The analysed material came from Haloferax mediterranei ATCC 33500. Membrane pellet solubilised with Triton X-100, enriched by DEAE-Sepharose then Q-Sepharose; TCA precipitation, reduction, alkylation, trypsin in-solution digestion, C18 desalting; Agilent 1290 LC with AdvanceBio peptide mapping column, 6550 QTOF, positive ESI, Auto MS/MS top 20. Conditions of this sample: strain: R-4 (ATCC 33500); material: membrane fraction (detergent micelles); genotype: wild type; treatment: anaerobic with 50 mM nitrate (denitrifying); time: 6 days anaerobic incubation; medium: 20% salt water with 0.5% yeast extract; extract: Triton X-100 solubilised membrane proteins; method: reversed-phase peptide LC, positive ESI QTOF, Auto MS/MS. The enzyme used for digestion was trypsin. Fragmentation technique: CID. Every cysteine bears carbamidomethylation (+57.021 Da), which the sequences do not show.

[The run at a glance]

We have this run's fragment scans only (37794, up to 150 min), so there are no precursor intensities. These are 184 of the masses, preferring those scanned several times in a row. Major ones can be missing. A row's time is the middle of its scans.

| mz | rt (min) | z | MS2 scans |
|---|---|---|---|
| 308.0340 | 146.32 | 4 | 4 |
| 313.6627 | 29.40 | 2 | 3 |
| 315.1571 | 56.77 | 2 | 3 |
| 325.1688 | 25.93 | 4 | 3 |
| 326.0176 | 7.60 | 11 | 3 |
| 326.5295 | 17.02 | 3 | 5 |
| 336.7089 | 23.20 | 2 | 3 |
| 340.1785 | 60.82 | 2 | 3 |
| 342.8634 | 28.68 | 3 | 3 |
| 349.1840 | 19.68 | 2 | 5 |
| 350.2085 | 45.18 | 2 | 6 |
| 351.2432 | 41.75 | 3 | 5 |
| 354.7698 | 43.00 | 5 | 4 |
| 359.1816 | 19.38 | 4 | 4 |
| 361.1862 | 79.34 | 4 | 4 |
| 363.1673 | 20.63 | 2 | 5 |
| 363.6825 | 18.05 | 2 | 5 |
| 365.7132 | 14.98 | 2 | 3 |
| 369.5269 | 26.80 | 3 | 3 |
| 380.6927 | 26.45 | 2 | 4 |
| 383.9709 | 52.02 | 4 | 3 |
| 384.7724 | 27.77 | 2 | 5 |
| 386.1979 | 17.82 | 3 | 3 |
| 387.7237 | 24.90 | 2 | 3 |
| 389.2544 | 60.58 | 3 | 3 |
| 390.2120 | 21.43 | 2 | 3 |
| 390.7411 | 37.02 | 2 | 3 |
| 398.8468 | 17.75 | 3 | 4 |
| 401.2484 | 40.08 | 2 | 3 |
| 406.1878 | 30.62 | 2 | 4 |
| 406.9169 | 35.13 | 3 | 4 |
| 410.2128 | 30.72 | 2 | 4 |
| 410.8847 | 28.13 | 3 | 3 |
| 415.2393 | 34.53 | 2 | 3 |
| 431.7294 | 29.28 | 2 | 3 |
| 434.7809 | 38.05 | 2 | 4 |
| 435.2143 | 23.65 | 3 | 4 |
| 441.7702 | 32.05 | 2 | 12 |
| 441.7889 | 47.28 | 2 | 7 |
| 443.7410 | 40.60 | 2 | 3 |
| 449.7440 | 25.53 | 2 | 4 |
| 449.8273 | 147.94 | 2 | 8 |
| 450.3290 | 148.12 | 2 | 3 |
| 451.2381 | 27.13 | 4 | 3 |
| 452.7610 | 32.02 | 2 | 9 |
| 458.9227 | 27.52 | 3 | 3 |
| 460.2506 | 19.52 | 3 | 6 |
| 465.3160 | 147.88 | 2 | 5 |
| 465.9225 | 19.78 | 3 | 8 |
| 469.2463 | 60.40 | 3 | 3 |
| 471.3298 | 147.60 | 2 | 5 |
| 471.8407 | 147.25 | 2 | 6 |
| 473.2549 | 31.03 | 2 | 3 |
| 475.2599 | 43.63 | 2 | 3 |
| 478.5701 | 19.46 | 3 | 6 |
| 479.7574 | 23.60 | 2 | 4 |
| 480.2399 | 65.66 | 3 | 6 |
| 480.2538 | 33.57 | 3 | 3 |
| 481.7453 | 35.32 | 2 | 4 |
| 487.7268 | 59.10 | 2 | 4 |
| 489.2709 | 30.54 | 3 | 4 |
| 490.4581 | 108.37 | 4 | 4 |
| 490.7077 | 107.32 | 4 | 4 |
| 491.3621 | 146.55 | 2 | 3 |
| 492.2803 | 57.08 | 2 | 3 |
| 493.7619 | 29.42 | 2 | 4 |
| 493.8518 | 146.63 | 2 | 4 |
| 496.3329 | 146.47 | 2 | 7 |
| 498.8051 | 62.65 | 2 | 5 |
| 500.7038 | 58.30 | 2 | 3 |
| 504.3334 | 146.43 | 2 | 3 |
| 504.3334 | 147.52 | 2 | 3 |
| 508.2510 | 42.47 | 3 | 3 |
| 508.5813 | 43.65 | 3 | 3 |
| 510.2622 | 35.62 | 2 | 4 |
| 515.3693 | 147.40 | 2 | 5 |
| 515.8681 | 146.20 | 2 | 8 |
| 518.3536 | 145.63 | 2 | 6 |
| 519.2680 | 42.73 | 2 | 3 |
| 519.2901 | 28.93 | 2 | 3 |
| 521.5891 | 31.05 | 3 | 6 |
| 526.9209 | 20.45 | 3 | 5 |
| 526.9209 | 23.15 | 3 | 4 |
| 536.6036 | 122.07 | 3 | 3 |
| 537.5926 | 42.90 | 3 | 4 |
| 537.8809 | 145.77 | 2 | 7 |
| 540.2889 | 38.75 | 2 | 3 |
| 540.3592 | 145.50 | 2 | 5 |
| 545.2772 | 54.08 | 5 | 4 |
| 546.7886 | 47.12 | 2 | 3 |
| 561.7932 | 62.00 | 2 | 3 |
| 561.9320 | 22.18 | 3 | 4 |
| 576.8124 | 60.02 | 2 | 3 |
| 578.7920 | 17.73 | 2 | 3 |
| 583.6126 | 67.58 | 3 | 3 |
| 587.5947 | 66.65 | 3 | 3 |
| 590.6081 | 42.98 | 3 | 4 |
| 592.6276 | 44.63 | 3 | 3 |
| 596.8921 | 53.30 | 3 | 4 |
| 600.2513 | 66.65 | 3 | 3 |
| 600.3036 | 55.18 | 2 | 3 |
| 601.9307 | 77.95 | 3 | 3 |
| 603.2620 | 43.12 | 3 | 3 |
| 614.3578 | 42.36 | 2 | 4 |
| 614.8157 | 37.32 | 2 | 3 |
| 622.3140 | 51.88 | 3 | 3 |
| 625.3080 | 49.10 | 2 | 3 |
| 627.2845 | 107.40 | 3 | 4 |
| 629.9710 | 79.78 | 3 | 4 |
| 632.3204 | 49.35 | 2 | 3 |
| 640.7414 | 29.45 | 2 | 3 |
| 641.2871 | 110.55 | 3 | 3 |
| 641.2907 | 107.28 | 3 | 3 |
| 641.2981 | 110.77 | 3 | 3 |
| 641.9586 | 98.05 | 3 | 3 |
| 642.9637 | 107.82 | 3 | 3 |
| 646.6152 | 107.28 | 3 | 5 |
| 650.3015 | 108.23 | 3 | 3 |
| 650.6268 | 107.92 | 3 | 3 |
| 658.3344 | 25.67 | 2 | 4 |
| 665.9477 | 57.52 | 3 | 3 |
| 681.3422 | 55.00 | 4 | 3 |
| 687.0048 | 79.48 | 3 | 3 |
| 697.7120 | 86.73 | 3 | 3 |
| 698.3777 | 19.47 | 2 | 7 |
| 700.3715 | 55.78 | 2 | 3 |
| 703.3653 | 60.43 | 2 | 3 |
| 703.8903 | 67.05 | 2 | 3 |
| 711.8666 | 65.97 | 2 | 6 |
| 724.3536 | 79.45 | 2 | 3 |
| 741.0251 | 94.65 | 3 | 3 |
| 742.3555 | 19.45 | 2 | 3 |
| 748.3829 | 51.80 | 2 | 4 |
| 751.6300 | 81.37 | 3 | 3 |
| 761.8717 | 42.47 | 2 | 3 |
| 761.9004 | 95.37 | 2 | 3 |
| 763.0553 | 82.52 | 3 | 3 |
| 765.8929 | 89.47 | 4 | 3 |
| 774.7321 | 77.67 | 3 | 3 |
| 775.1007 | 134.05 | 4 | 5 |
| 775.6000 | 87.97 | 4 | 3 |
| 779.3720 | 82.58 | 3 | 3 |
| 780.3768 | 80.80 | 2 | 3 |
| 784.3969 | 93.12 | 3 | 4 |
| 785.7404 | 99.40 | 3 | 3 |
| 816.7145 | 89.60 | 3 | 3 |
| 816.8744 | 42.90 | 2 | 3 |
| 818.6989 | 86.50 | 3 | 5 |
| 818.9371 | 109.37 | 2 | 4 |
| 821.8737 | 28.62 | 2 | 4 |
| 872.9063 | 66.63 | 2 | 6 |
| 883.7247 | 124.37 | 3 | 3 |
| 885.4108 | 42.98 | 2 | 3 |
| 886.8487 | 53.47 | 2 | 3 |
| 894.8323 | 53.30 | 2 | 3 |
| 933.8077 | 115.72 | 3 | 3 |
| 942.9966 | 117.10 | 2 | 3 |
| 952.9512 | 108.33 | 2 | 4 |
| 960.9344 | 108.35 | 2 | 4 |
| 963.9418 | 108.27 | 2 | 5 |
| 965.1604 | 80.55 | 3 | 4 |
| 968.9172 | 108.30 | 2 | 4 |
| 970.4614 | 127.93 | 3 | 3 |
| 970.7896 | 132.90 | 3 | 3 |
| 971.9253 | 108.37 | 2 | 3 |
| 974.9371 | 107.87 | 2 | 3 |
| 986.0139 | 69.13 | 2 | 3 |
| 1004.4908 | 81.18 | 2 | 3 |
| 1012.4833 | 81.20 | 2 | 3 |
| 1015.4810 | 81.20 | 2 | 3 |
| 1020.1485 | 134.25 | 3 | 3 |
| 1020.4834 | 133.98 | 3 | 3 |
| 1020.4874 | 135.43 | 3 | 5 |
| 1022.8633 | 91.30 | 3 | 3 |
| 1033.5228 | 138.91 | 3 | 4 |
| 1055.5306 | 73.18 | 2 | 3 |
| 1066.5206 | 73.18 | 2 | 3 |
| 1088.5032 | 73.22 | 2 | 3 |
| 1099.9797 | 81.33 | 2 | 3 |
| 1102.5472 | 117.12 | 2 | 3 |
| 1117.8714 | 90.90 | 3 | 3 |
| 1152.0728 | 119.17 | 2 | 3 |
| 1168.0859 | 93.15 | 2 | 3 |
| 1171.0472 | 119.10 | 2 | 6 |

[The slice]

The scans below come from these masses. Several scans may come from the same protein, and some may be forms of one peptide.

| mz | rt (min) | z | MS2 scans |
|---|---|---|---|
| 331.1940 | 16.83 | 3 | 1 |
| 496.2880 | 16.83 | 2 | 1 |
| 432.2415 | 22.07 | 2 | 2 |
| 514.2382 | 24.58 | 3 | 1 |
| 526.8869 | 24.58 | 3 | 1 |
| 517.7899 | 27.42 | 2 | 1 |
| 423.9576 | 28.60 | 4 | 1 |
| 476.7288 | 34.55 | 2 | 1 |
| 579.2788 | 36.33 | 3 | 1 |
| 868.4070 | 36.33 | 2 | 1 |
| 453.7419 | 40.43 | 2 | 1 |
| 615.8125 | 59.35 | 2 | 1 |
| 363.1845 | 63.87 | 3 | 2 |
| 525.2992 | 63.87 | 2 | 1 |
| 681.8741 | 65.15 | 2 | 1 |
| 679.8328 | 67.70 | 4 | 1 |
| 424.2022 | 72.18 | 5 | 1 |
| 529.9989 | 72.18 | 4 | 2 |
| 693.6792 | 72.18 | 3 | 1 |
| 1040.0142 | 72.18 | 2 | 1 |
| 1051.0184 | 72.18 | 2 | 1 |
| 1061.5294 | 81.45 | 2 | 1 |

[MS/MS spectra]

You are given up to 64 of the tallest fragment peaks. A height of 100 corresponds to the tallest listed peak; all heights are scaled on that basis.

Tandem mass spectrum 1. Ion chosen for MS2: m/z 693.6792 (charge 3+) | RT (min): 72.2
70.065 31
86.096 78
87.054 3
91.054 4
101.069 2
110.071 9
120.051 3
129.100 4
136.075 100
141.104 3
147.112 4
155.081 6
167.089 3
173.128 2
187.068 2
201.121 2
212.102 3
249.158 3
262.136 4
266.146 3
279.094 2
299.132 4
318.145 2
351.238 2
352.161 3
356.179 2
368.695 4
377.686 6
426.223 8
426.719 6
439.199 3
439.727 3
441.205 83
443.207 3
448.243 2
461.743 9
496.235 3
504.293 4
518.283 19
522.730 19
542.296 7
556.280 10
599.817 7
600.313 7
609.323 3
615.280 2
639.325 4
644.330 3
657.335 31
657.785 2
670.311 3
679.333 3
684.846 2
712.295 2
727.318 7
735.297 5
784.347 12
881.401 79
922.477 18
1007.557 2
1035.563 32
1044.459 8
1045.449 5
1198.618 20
Shortlist:
* SAFHLTPPAIYPGGSSAYDK	99%
Peak annotations:
ion	m/z
immonium P	70.065
immonium L/I	86.096
immonium H	110.071
immonium Y	136.075
y(1)	147.112
PG internal	155.081
PGG internal	212.102
y(2)	262.136
PGGS internal	299.132
YPG internal	318.145
b(7)-H2O++	368.695
b(8)++	426.223
y(9)++	441.205
b(4)	443.207
b(9)++	461.743
y(4)	496.235
b(10)++	518.283
y(10)++	522.730
PPAIY internal	542.296
b(5)	556.280
b(11)++	599.817
b(11)++ isotope	600.313
b(6)-H2O	639.325
b(6)	657.335
y(6)	670.311
y(7)	727.318
y(8)	784.347
y(9)	881.401
b(9)	922.477
b(10)	1035.563
y(10)	1044.459
b(11)	1198.618

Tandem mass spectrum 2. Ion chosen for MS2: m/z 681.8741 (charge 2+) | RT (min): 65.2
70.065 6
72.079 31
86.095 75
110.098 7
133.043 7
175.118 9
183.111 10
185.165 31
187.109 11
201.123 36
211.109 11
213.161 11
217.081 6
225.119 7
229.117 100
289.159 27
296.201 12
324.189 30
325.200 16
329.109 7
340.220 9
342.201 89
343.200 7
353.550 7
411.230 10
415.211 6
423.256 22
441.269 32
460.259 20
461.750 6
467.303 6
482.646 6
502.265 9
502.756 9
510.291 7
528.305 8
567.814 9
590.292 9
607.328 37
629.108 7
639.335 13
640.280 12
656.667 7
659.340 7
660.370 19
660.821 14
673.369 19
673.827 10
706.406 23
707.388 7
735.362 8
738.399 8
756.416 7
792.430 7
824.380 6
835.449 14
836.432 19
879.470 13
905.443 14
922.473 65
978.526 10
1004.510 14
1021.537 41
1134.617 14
Shortlist:
* EVIVSEVFK[Carbamyl]NR	90%
Peak annotations:
ion	m/z
immonium V	72.079
immonium L/I	86.095
y(1)	175.118
VS internal	187.109
a(2)	201.123
b(2)-H2O	211.109
SE internal	217.081
b(2)	229.117
y(2)	289.159
b(3)-H2O	324.189
b(3)	342.201
b(4)-H2O	423.256
b(4)	441.269
y(3)	460.259
y(7)++	461.750
y(8)-H2O++	502.265
y(8)-NH3++	502.756
b(5)-H2O	510.291
b(5)	528.305
y(9)++	567.814
y(4)	607.328
b(6)-H2O	639.335
parent-NH3++	673.369
y(5)	706.406
b(7)-H2O	738.399
b(7)	756.416
y(6)	835.449
y(7)-NH3	905.443
y(7)	922.473
y(8)-NH3	1004.510
y(8)	1021.537
y(9)	1134.617

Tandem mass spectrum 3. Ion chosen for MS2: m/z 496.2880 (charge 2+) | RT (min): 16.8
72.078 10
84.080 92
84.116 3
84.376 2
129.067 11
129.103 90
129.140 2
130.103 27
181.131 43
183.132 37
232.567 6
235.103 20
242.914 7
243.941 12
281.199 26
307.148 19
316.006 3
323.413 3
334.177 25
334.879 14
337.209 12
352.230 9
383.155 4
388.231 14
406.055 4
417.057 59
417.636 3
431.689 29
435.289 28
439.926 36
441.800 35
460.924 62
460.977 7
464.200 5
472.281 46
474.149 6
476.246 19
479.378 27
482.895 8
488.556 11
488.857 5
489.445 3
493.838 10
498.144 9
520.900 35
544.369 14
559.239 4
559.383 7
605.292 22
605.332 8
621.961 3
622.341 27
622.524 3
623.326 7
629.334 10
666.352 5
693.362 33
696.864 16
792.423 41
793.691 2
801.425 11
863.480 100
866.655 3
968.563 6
Shortlist:
* KAVAYAVNR	98%
Peak annotations:
ion	m/z
immonium V	72.078
immonium K-NH3	84.080
b(3)-H2O	281.199
VAY internal	334.177
b(4)-H2O	352.230
y(3)	388.231
y(5)	622.341
y(6)	693.362
y(7)	792.423
y(8)	863.480

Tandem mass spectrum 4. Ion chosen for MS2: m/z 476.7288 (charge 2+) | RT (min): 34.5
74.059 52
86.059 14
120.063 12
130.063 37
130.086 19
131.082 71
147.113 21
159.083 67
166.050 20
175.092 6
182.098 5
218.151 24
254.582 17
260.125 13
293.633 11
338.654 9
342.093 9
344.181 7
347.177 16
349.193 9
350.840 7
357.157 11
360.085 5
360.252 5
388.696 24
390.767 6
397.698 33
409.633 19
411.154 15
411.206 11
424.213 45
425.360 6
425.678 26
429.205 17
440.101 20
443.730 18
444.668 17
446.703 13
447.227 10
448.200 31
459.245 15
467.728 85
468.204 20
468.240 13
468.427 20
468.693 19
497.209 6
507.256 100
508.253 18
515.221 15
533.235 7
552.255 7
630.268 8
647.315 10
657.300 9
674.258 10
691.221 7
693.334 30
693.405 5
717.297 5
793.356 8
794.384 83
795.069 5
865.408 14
Shortlist:
* SATWSAMAK	90%
Peak annotations:
ion	m/z
immonium T	74.059
y(1)-NH3	130.086
a(2)	131.082
y(1)	147.113
y(2)	218.151
b(3)	260.125
y(6)-NH3++	338.654
y(6)++	347.177
y(3)	349.193
y(7)-H2O++	388.696
y(7)++	397.698
y(8)-H2O++	424.213
parent-H2O++	467.728
y(5)	507.256
b(5)-H2O	515.221
b(5)	533.235
y(6)	693.334
b(7)-H2O	717.297
y(7)	794.384
y(8)	865.408

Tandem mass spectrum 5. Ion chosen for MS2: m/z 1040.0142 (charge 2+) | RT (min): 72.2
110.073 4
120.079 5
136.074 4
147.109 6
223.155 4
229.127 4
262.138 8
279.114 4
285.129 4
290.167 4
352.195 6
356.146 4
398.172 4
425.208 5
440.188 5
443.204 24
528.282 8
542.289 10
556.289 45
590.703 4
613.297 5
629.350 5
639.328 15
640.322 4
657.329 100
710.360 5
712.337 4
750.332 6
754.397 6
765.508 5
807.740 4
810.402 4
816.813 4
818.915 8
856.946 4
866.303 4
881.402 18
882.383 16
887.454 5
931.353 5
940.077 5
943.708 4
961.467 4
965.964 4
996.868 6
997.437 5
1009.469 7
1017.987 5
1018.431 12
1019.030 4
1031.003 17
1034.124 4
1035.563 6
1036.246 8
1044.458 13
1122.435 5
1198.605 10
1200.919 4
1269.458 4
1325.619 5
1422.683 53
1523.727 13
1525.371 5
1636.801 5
Same neutral mass as scan 1, in a different charge state and at about the same time. Recurring here: scan 1's b(4), b(5), b(6), b(10), b(11), y(2), y(9) and y(10).
Shortlist:
* SAFHLTPPAIYPGGSSAYDK	90%
Peak annotations:
ion	m/z
immonium H	110.073
immonium F	120.079
immonium Y	136.074
y(2)	262.138
HLT internal	352.195
y(3)	425.208
b(4)	443.204
b(5)	556.289
b(6)-H2O	639.328
b(6)	657.329
b(7)	754.397
y(16)-NH3++	810.402
y(16)++	818.915
y(9)	881.402
y(17)++	887.454
parent-H2O++	1031.003
b(10)	1035.563
y(10)	1044.458
b(11)	1198.605
y(13)	1325.619
y(14)	1422.683
y(15)	1523.727
y(16)	1636.801

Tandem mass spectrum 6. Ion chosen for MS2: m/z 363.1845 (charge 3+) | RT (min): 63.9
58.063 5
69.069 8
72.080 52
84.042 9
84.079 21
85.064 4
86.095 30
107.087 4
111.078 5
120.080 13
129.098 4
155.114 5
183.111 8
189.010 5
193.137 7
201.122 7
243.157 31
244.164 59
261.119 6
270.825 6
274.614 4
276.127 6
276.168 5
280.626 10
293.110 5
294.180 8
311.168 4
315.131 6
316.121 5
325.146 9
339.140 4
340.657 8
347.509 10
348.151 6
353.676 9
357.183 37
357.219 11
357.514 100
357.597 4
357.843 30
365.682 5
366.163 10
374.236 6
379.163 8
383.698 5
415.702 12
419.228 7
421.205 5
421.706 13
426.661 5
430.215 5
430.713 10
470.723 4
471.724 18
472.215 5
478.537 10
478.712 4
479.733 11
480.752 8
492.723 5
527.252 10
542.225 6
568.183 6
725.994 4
Shortlist: not identified

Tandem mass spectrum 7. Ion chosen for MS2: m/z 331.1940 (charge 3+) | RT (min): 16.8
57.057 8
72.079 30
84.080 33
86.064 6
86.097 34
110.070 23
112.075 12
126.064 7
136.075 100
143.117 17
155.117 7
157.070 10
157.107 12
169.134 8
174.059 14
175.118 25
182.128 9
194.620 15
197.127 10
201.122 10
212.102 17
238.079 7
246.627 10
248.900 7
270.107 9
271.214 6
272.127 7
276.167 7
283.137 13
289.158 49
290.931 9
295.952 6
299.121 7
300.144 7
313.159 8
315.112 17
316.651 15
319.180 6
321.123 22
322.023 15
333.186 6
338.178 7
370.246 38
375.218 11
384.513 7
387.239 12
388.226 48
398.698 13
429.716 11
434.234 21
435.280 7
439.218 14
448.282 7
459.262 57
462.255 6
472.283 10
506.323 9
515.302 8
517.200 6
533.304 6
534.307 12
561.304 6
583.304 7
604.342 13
Shortlist:
* KAVAYAVNR	98%
Peak annotations:
ion	m/z
immonium V	72.079
immonium K-NH3	84.080
immonium Y	136.075
y(1)-H2O	157.107
y(1)	175.118
b(2)-H2O	182.128
y(3)++	194.620
a(3)	271.214
y(2)	289.158
b(4)	370.246
y(3)	388.226
y(4)	459.262
b(5)-H2O	515.302
b(5)	533.304
b(6)	604.342

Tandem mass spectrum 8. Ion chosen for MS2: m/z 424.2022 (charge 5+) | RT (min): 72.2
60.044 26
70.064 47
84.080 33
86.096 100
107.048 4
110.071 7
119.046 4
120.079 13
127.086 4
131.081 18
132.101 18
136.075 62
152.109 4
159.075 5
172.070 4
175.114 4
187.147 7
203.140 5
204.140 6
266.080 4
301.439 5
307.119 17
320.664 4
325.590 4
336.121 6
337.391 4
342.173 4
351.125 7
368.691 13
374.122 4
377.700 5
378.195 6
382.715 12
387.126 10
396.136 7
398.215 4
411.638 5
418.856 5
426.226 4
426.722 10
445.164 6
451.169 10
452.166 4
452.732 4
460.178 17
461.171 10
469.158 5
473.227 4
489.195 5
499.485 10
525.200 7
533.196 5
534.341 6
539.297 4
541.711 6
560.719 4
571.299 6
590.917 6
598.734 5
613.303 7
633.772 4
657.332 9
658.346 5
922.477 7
Shortlist: no peptide assigned

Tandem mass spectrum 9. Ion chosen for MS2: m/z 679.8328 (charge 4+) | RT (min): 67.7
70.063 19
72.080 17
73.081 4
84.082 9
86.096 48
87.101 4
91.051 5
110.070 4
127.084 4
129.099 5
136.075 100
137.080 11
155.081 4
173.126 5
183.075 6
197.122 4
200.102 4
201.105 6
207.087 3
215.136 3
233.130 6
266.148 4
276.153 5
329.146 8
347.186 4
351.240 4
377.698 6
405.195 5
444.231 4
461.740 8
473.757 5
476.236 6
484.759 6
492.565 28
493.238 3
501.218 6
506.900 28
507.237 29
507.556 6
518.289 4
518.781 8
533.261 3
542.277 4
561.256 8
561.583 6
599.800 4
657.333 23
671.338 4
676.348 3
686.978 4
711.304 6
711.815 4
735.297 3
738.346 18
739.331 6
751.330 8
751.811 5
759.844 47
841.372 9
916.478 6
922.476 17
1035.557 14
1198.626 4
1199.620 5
Shortlist:
* SAFHLTPPAIYPGGSSAYDK[Carbamyl]HAEEK	35%
Peak annotations:
ion	m/z
immonium P	70.063
immonium K-NH3	84.082
immonium L/I	86.096
immonium L/I isotope	87.101
immonium H	110.070
immonium Y	136.075
immonium Y isotope	137.080
PG internal	155.081
PPA internal	266.148
y(2)	276.153
b(7)++	377.698
y(3)	405.195
b(9)++	461.740
y(4)	476.236
y(14)+++	506.900
y(14)+++ isotope	507.237
b(10)++	518.289
y(15)+++	561.256
b(6)	657.333
y(14)-NH3++	751.330
y(14)++	759.844
y(15)++	841.372
b(9)	922.476
b(10)	1035.557
b(11)	1198.626
b(11) isotope	1199.620

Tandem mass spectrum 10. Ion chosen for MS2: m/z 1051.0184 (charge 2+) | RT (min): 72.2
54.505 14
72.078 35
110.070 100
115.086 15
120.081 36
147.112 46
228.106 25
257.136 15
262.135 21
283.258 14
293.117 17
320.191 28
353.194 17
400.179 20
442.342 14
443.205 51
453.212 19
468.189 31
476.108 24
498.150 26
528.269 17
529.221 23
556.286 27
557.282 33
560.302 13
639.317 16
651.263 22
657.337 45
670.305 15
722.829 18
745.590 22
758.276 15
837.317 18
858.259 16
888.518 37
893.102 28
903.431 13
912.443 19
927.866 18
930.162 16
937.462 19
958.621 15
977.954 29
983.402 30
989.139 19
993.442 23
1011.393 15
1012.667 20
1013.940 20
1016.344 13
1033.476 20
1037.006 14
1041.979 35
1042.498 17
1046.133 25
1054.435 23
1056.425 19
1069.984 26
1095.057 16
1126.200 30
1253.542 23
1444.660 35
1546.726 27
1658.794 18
Shortlist: no peptide assigned

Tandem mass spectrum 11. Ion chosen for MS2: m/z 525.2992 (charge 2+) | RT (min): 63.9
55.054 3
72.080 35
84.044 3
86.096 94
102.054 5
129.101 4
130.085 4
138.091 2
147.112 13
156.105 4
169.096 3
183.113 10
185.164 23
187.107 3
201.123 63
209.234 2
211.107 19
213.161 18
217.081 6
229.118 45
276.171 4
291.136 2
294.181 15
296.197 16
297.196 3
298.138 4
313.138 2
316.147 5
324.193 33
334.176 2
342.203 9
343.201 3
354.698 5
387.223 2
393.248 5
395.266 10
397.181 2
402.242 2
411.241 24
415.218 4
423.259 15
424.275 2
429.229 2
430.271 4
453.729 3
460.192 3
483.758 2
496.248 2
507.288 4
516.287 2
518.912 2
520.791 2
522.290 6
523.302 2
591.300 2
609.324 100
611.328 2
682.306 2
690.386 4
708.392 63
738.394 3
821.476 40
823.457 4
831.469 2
Against scan 2, this peptide measures about 313.15 Da lighter. The peaks in common include that scan's b(2) and b(3). Shifted by that mass: scan 2's y(3) to 147.112 (y(1) here), y(4) to 294.181 (y(2) here), y(5) to 393.248 (y(3) here), y(6) to 522.290 (y(4) here), y(7) to 609.324 (y(5) here).
Shortlist:
* EVIVSEVFK	99%
Peak annotations:
ion	m/z
immonium V	72.080
immonium E-H2O	84.044
immonium L/I	86.096
a(1)	102.054
y(1)-H2O	129.101
y(1)-NH3	130.085
y(1)	147.112
VS-H2O internal	169.096
VI-CO internal	185.164
VS internal	187.107
a(2)	201.123
b(2)-H2O	211.107
VI internal	213.161
SE internal	217.081
b(2)	229.118
y(2)-H2O	276.171
y(2)	294.181
VSE-H2O internal	298.138
VSE internal	316.147
b(3)-H2O	324.193
b(3)	342.203
y(6)++	354.698
y(3)	393.248
y(7)-H2O++	402.242
y(7)++	411.241
VSEV internal	415.218
b(4)-H2O	423.259
parent-H2O++	516.287
y(4)	522.290
y(5)	609.324
y(6)-H2O	690.386
y(6)	708.392
b(7)-H2O	738.394
y(7)	821.476

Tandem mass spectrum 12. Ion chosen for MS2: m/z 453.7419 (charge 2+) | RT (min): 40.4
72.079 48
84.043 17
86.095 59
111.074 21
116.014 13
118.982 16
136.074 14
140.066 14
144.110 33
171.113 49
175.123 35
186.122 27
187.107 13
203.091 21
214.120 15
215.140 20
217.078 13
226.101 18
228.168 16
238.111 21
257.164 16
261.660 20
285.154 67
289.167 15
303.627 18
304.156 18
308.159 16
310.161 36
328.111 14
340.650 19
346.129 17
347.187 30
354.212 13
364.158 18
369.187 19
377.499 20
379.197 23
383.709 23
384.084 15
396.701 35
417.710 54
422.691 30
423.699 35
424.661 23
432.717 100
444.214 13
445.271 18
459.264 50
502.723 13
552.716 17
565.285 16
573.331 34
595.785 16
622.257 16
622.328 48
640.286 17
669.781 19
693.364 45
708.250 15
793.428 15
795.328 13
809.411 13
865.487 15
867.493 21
Relative to scan 7, the neutral mass is about 85.09 Da lighter. The peaks in common include scan 7's y(2) and y(4). Moved by the same mass: scan 7's b(4) to 285.154 (b(3) here).
Shortlist:
* [Carbamyl]-AVAYAVNR	85%
Peak annotations:
ion	m/z
immonium V	72.079
immonium Y	136.074
a(2)	186.122
b(2)	214.120
a(3)	257.164
b(3)	285.154
y(2)	289.167
y(6)++	347.187
y(4)	459.264
y(5)	622.328
y(6)	693.364

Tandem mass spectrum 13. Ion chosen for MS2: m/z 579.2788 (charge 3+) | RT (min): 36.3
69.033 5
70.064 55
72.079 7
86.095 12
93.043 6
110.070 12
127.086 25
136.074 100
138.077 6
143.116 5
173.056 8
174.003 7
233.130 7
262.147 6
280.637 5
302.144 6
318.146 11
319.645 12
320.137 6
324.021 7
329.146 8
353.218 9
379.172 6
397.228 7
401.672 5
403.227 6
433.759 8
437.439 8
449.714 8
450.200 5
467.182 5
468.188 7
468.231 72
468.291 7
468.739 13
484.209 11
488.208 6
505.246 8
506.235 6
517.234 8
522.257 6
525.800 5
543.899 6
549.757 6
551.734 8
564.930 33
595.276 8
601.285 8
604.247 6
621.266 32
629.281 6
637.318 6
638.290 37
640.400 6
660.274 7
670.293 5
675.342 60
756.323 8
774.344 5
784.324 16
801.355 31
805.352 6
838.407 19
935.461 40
Shortlist:
* HAEEK[Carbamyl]YPYGINESR	85%
Peak annotations:
ion	m/z
immonium P	70.064
immonium L/I	86.095
immonium H	110.070
immonium Y	136.074
y(2)	262.147
PYG internal	318.146
b(5)++	319.645
b(3)-H2O	320.137
b(7)++	449.714
b(4)	467.182
y(8)++	468.231
y(4)-NH3	488.208
y(4)	505.246
y(9)++	549.757
y(5)-NH3	601.285
b(5)-NH3	621.266
b(5)	638.290
y(6)	675.342
b(6)-NH3	784.324
b(6)	801.355
y(7)	838.407
y(8)	935.461

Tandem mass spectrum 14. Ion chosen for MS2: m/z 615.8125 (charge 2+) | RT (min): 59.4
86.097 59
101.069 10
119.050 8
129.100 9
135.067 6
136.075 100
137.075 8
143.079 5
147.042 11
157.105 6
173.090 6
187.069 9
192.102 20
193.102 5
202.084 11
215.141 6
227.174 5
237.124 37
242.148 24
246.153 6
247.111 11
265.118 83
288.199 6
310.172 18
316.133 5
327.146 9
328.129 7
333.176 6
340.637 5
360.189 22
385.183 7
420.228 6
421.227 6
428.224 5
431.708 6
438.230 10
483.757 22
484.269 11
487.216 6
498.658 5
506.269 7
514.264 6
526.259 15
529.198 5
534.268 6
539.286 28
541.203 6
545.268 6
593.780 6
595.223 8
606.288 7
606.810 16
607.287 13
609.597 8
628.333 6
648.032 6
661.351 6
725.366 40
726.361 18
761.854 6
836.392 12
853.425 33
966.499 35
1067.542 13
Shortlist:
* YTLQWTQYK	99%
Peak annotations:
ion	m/z
immonium L/I	86.097
immonium Y	136.075
TL internal	215.141
a(2)	237.124
b(2)-H2O	247.111
b(2)	265.118
y(2)	310.172
b(3)-H2O	360.189
y(3)	438.230
y(7)++	483.757
b(4)	506.269
y(4)	539.286
parent-H2O++	606.810
parent-NH3++	607.287
y(5)	725.366
y(6)-NH3	836.392
y(6)	853.425
y(7)	966.499
y(8)	1067.542

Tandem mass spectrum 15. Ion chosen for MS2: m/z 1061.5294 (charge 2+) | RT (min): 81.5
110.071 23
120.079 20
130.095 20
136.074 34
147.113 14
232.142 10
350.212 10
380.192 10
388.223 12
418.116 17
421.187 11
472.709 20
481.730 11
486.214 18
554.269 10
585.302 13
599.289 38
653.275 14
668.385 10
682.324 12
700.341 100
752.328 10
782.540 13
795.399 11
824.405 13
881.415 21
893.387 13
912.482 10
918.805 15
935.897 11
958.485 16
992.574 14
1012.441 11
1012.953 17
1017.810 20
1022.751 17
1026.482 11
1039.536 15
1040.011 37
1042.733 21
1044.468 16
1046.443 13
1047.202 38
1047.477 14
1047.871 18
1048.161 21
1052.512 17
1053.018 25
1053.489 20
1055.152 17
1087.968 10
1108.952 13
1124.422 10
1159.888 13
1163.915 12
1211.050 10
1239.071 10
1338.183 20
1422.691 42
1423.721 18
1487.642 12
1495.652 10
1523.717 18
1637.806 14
Shortlist:
* [Carbamyl]-SAFHLTPPAIYPGGSSAYDK	35%
Peak annotations:
ion	m/z
immonium H	110.071
immonium F	120.079
immonium Y	136.074
y(1)	147.113
b(4)	486.214
b(5)	599.289
y(6)-NH3	653.275
b(6)-H2O	682.324
b(6)	700.341
y(9)	881.415
y(10)	1044.468
parent-H2O++	1052.512
parent-NH3++	1053.018
y(14)	1422.691
y(15)	1523.717

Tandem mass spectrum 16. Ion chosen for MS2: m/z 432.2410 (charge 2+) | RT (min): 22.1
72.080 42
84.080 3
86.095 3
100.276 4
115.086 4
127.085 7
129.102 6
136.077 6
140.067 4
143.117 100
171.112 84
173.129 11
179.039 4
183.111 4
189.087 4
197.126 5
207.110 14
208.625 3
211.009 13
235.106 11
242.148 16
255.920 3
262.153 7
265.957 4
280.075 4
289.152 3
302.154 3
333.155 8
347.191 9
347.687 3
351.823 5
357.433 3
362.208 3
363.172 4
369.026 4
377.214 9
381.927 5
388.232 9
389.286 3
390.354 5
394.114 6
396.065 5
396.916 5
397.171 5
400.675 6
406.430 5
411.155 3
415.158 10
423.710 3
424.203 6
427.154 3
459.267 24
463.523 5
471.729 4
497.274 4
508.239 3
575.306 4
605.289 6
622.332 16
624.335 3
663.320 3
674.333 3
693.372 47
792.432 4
Relative to scan 12, this peptide measures about 43.00 Da lighter. The peaks in common include scan 12's y(4), y(5), y(6) and y(6)++. Moved by the same mass: that scan's b(2) to 171.112, b(3) to 242.148.
Shortlist:
* AVAYAVNR	99%
Peak annotations:
ion	m/z
immonium V	72.080
immonium Y	136.077
a(2)	143.117
b(2)	171.112
AY internal	235.106
b(3)	242.148
y(6)++	347.191
y(3)	388.232
y(4)	459.267
y(5)	622.332
y(6)	693.372
y(7)	792.432

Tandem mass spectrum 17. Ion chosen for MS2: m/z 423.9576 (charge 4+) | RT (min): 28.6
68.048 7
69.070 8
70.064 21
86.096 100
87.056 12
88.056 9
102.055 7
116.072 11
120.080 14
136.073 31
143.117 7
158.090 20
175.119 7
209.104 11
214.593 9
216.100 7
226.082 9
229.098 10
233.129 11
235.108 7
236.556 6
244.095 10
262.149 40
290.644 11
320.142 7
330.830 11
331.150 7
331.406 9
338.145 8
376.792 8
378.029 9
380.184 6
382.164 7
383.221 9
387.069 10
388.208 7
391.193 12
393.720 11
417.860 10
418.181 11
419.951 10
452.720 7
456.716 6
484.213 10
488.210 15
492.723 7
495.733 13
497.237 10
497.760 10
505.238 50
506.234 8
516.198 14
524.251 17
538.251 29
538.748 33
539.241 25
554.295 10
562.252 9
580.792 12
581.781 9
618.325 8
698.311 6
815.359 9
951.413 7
Shortlist:
* HAEEKYPYGINESR	99%
Peak annotations:
ion	m/z
immonium P	70.064
immonium L/I	86.096
immonium N	87.056
immonium E	102.055
immonium Y	136.073
y(1)-NH3	158.090
y(1)	175.119
b(2)	209.104
NE-CO internal	216.100
NE-H2O internal	226.082
NE internal	244.095
y(2)	262.149
b(3)	338.145
y(3)	391.193
y(4)-NH3	488.210
y(4)	505.238
b(9)++	538.251
b(9)++ isotope	538.748
y(5)	618.325

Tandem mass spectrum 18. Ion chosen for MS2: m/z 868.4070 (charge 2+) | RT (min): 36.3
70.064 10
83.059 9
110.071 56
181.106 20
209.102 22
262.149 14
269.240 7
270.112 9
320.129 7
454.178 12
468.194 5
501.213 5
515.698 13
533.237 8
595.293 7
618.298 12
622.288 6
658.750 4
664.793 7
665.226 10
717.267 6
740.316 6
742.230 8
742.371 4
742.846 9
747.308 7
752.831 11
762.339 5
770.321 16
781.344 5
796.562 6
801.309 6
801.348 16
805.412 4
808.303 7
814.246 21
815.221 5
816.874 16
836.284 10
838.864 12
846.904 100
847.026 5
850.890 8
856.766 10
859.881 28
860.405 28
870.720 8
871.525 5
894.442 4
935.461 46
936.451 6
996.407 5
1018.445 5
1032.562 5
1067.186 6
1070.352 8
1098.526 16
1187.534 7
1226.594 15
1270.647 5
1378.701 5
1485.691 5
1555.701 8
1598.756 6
Shortlist:
* HAEEK[Carbamyl]YPYGINESR	30%
Peak annotations:
ion	m/z
immonium P	70.064
immonium H	110.071
a(2)	181.106
b(2)	209.102
y(2)	262.149
b(3)-H2O	320.129
b(11)-NH3++	664.793
b(13)++	781.344
b(6)	801.348
parent-NH3++	859.881
y(8)	935.461
y(9)	1098.526
y(13)	1598.756

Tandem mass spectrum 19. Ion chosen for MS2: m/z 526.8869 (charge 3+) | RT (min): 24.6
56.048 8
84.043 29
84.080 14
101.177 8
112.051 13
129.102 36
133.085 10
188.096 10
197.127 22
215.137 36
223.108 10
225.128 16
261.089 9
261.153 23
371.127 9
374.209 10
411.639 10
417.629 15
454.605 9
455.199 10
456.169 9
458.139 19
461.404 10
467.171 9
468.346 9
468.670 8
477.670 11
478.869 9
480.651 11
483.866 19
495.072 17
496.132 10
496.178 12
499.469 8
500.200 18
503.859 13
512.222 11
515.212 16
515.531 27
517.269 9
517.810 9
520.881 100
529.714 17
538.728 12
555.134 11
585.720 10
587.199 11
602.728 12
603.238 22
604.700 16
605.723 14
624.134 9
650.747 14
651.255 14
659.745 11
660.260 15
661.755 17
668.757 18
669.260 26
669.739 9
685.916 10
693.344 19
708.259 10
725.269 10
Shortlist:
* EIMEAEGYNKDNK and a calcium ion in place of two protons (+37.947 Da), position not fixed by the fragments	30%
Peak annotations:
ion	m/z
immonium E-H2O	84.043
immonium K-NH3	84.080
y(1)-H2O	129.102
a(2)	215.137
y(2)	261.153
y(12)+++	483.866
parent-H2O+++	520.881
y(9)-H2O++	529.714
y(10)++	603.238
b(11)-H2O++	650.747
b(11)++	659.745
y(11)++	668.757
y(11)++ isotope	669.260
b(12)-NH3++	708.259

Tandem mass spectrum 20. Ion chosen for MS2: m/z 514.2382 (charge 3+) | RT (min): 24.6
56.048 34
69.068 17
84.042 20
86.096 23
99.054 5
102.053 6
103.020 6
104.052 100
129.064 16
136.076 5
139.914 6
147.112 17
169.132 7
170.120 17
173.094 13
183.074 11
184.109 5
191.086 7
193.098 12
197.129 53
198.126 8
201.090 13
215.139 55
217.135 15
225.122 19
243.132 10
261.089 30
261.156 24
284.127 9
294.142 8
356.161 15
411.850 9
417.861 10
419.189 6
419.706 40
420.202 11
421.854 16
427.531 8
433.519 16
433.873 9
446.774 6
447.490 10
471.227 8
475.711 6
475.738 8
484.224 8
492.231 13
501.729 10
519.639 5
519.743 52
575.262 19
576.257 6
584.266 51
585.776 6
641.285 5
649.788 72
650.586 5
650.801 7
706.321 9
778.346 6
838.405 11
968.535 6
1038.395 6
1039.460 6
Shortlist:
* EIMEAEGYNKDNK	99%
Peak annotations:
ion	m/z
immonium L/I	86.096
immonium M	104.052
immonium Y	136.076
y(1)	147.112
a(2)	215.139
b(2)-H2O	225.122
b(2)	243.132
ME internal	261.089
y(2)	261.156
b(3)-H2O	356.161
y(7)++	419.706
y(8)-NH3++	475.711
y(8)++	484.224
y(9)++	519.743
y(10)-H2O++	575.262
y(10)++	584.266
y(11)-NH3++	641.285
y(11)++	649.788
y(12)++	706.321
y(7)	838.405

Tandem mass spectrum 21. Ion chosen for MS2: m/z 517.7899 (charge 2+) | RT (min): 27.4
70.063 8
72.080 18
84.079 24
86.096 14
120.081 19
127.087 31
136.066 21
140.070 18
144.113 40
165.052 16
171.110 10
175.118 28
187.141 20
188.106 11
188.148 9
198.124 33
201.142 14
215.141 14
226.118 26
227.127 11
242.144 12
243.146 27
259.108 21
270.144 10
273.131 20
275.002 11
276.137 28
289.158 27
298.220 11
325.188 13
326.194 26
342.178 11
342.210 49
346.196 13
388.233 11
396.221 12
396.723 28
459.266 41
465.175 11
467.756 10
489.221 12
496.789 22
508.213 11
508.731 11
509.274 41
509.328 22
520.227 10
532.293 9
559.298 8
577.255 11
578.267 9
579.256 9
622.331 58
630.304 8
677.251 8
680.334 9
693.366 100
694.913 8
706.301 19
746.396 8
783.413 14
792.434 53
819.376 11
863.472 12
Relative to scan 3, this peptide measures about 43.00 Da heavier. The peaks in common include scan 3's y(3), y(5), y(6), y(7) and y(8).
Shortlist:
* K[Carbamyl]AVAYAVNR	75%
* [Carbamyl]-KAVAYAVNR	15%
The fragments leave the site open.
Peak annotations, assuming the first:
ion	m/z
immonium V	72.080
a(1)	144.113
y(1)	175.118
b(4)-H2O++	198.124
b(2)-NH3	226.118
b(2)	243.146
y(2)	289.158
b(3)-NH3	325.188
b(3)	342.210
y(3)	388.233
b(4)-NH3	396.221
y(7)++	396.723
y(4)	459.266
parent-NH3++	509.274
y(5)	622.331
y(6)	693.366
y(7)	792.434
y(8)	863.472

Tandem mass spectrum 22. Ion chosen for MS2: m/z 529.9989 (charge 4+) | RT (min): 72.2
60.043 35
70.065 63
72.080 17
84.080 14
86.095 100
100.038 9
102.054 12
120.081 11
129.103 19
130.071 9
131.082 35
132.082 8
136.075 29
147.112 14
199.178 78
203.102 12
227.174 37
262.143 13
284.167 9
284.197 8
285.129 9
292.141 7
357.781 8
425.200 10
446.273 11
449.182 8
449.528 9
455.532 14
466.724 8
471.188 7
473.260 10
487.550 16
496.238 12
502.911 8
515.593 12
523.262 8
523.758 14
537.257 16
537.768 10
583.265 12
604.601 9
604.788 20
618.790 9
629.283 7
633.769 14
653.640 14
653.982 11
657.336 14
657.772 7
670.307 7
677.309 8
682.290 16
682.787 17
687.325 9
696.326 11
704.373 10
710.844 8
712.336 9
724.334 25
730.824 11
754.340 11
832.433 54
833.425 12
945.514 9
Shortlist: unknown

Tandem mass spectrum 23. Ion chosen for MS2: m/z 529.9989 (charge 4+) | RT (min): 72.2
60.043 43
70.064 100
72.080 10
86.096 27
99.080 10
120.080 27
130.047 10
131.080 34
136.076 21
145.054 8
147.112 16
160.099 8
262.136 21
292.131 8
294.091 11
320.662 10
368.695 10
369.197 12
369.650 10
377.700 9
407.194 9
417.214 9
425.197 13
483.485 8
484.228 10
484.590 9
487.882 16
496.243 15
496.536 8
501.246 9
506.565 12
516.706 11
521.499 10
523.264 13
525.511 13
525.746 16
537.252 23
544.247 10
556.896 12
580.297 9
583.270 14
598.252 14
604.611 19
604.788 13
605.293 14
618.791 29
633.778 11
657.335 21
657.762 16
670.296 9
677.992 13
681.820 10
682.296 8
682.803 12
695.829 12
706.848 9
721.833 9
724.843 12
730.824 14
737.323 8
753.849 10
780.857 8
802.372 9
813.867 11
Shortlist: no reliable match

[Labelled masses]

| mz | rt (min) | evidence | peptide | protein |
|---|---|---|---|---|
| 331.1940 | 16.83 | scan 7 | KAVAYAVNR | dppA |
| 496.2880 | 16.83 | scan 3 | KAVAYAVNR | dppA |
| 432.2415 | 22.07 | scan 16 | AVAYAVNR | dppA |
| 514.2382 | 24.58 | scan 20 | EIMEAEGYNKDNK | dppA |
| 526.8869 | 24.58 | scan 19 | EIMEAEGYNKDNK with a calcium ion in place of two protons (+37.947 Da) (unlocalised) (only a guess) | dppA, if the peptide is right |
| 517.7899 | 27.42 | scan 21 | K[Carbamyl]AVAYAVNR (site uncertain) | dppA |
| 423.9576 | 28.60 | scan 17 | HAEEKYPYGINESR | dppA |
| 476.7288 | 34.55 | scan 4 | SATWSAMAK | dppA |
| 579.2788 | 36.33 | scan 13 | HAEEK[Carbamyl]YPYGINESR | dppA |
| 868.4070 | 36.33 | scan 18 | HAEEK[Carbamyl]YPYGINESR (only a guess) | dppA, if the peptide is right |
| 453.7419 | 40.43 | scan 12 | [Carbamyl]-AVAYAVNR | dppA |
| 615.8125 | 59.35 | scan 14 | YTLQWTQYK | dppA |
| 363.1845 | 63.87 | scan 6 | not assigned | - |
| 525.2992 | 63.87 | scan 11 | EVIVSEVFK | dppA |
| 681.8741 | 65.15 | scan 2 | EVIVSEVFK[Carbamyl]NR | dppA |
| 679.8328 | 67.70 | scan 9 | SAFHLTPPAIYPGGSSAYDK[Carbamyl]HAEEK (only a guess) | dppA, if the peptide is right |
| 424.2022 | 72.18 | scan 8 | not assigned | - |
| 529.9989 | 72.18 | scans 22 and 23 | not assigned | - |
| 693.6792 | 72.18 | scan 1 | SAFHLTPPAIYPGGSSAYDK | dppA |
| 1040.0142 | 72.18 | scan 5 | SAFHLTPPAIYPGGSSAYDK | dppA |
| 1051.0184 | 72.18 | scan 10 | not assigned | - |
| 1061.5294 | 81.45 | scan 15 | [Carbamyl]-SAFHLTPPAIYPGGSSAYDK (only a guess) | dppA, if the peptide is right |

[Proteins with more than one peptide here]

- Scans 1, 2, 3, 4, 5, 7, 11, 12, 13, 14, 16, 17, 20 and 21: 9 peptides of ABC transporter substrate-binding protein (dppA, I3R0P6). These scans cover residues 363-382, 385-418 and 424-454 of its 615 residues. Scans 9, 15, 18 and 19 may belong here too.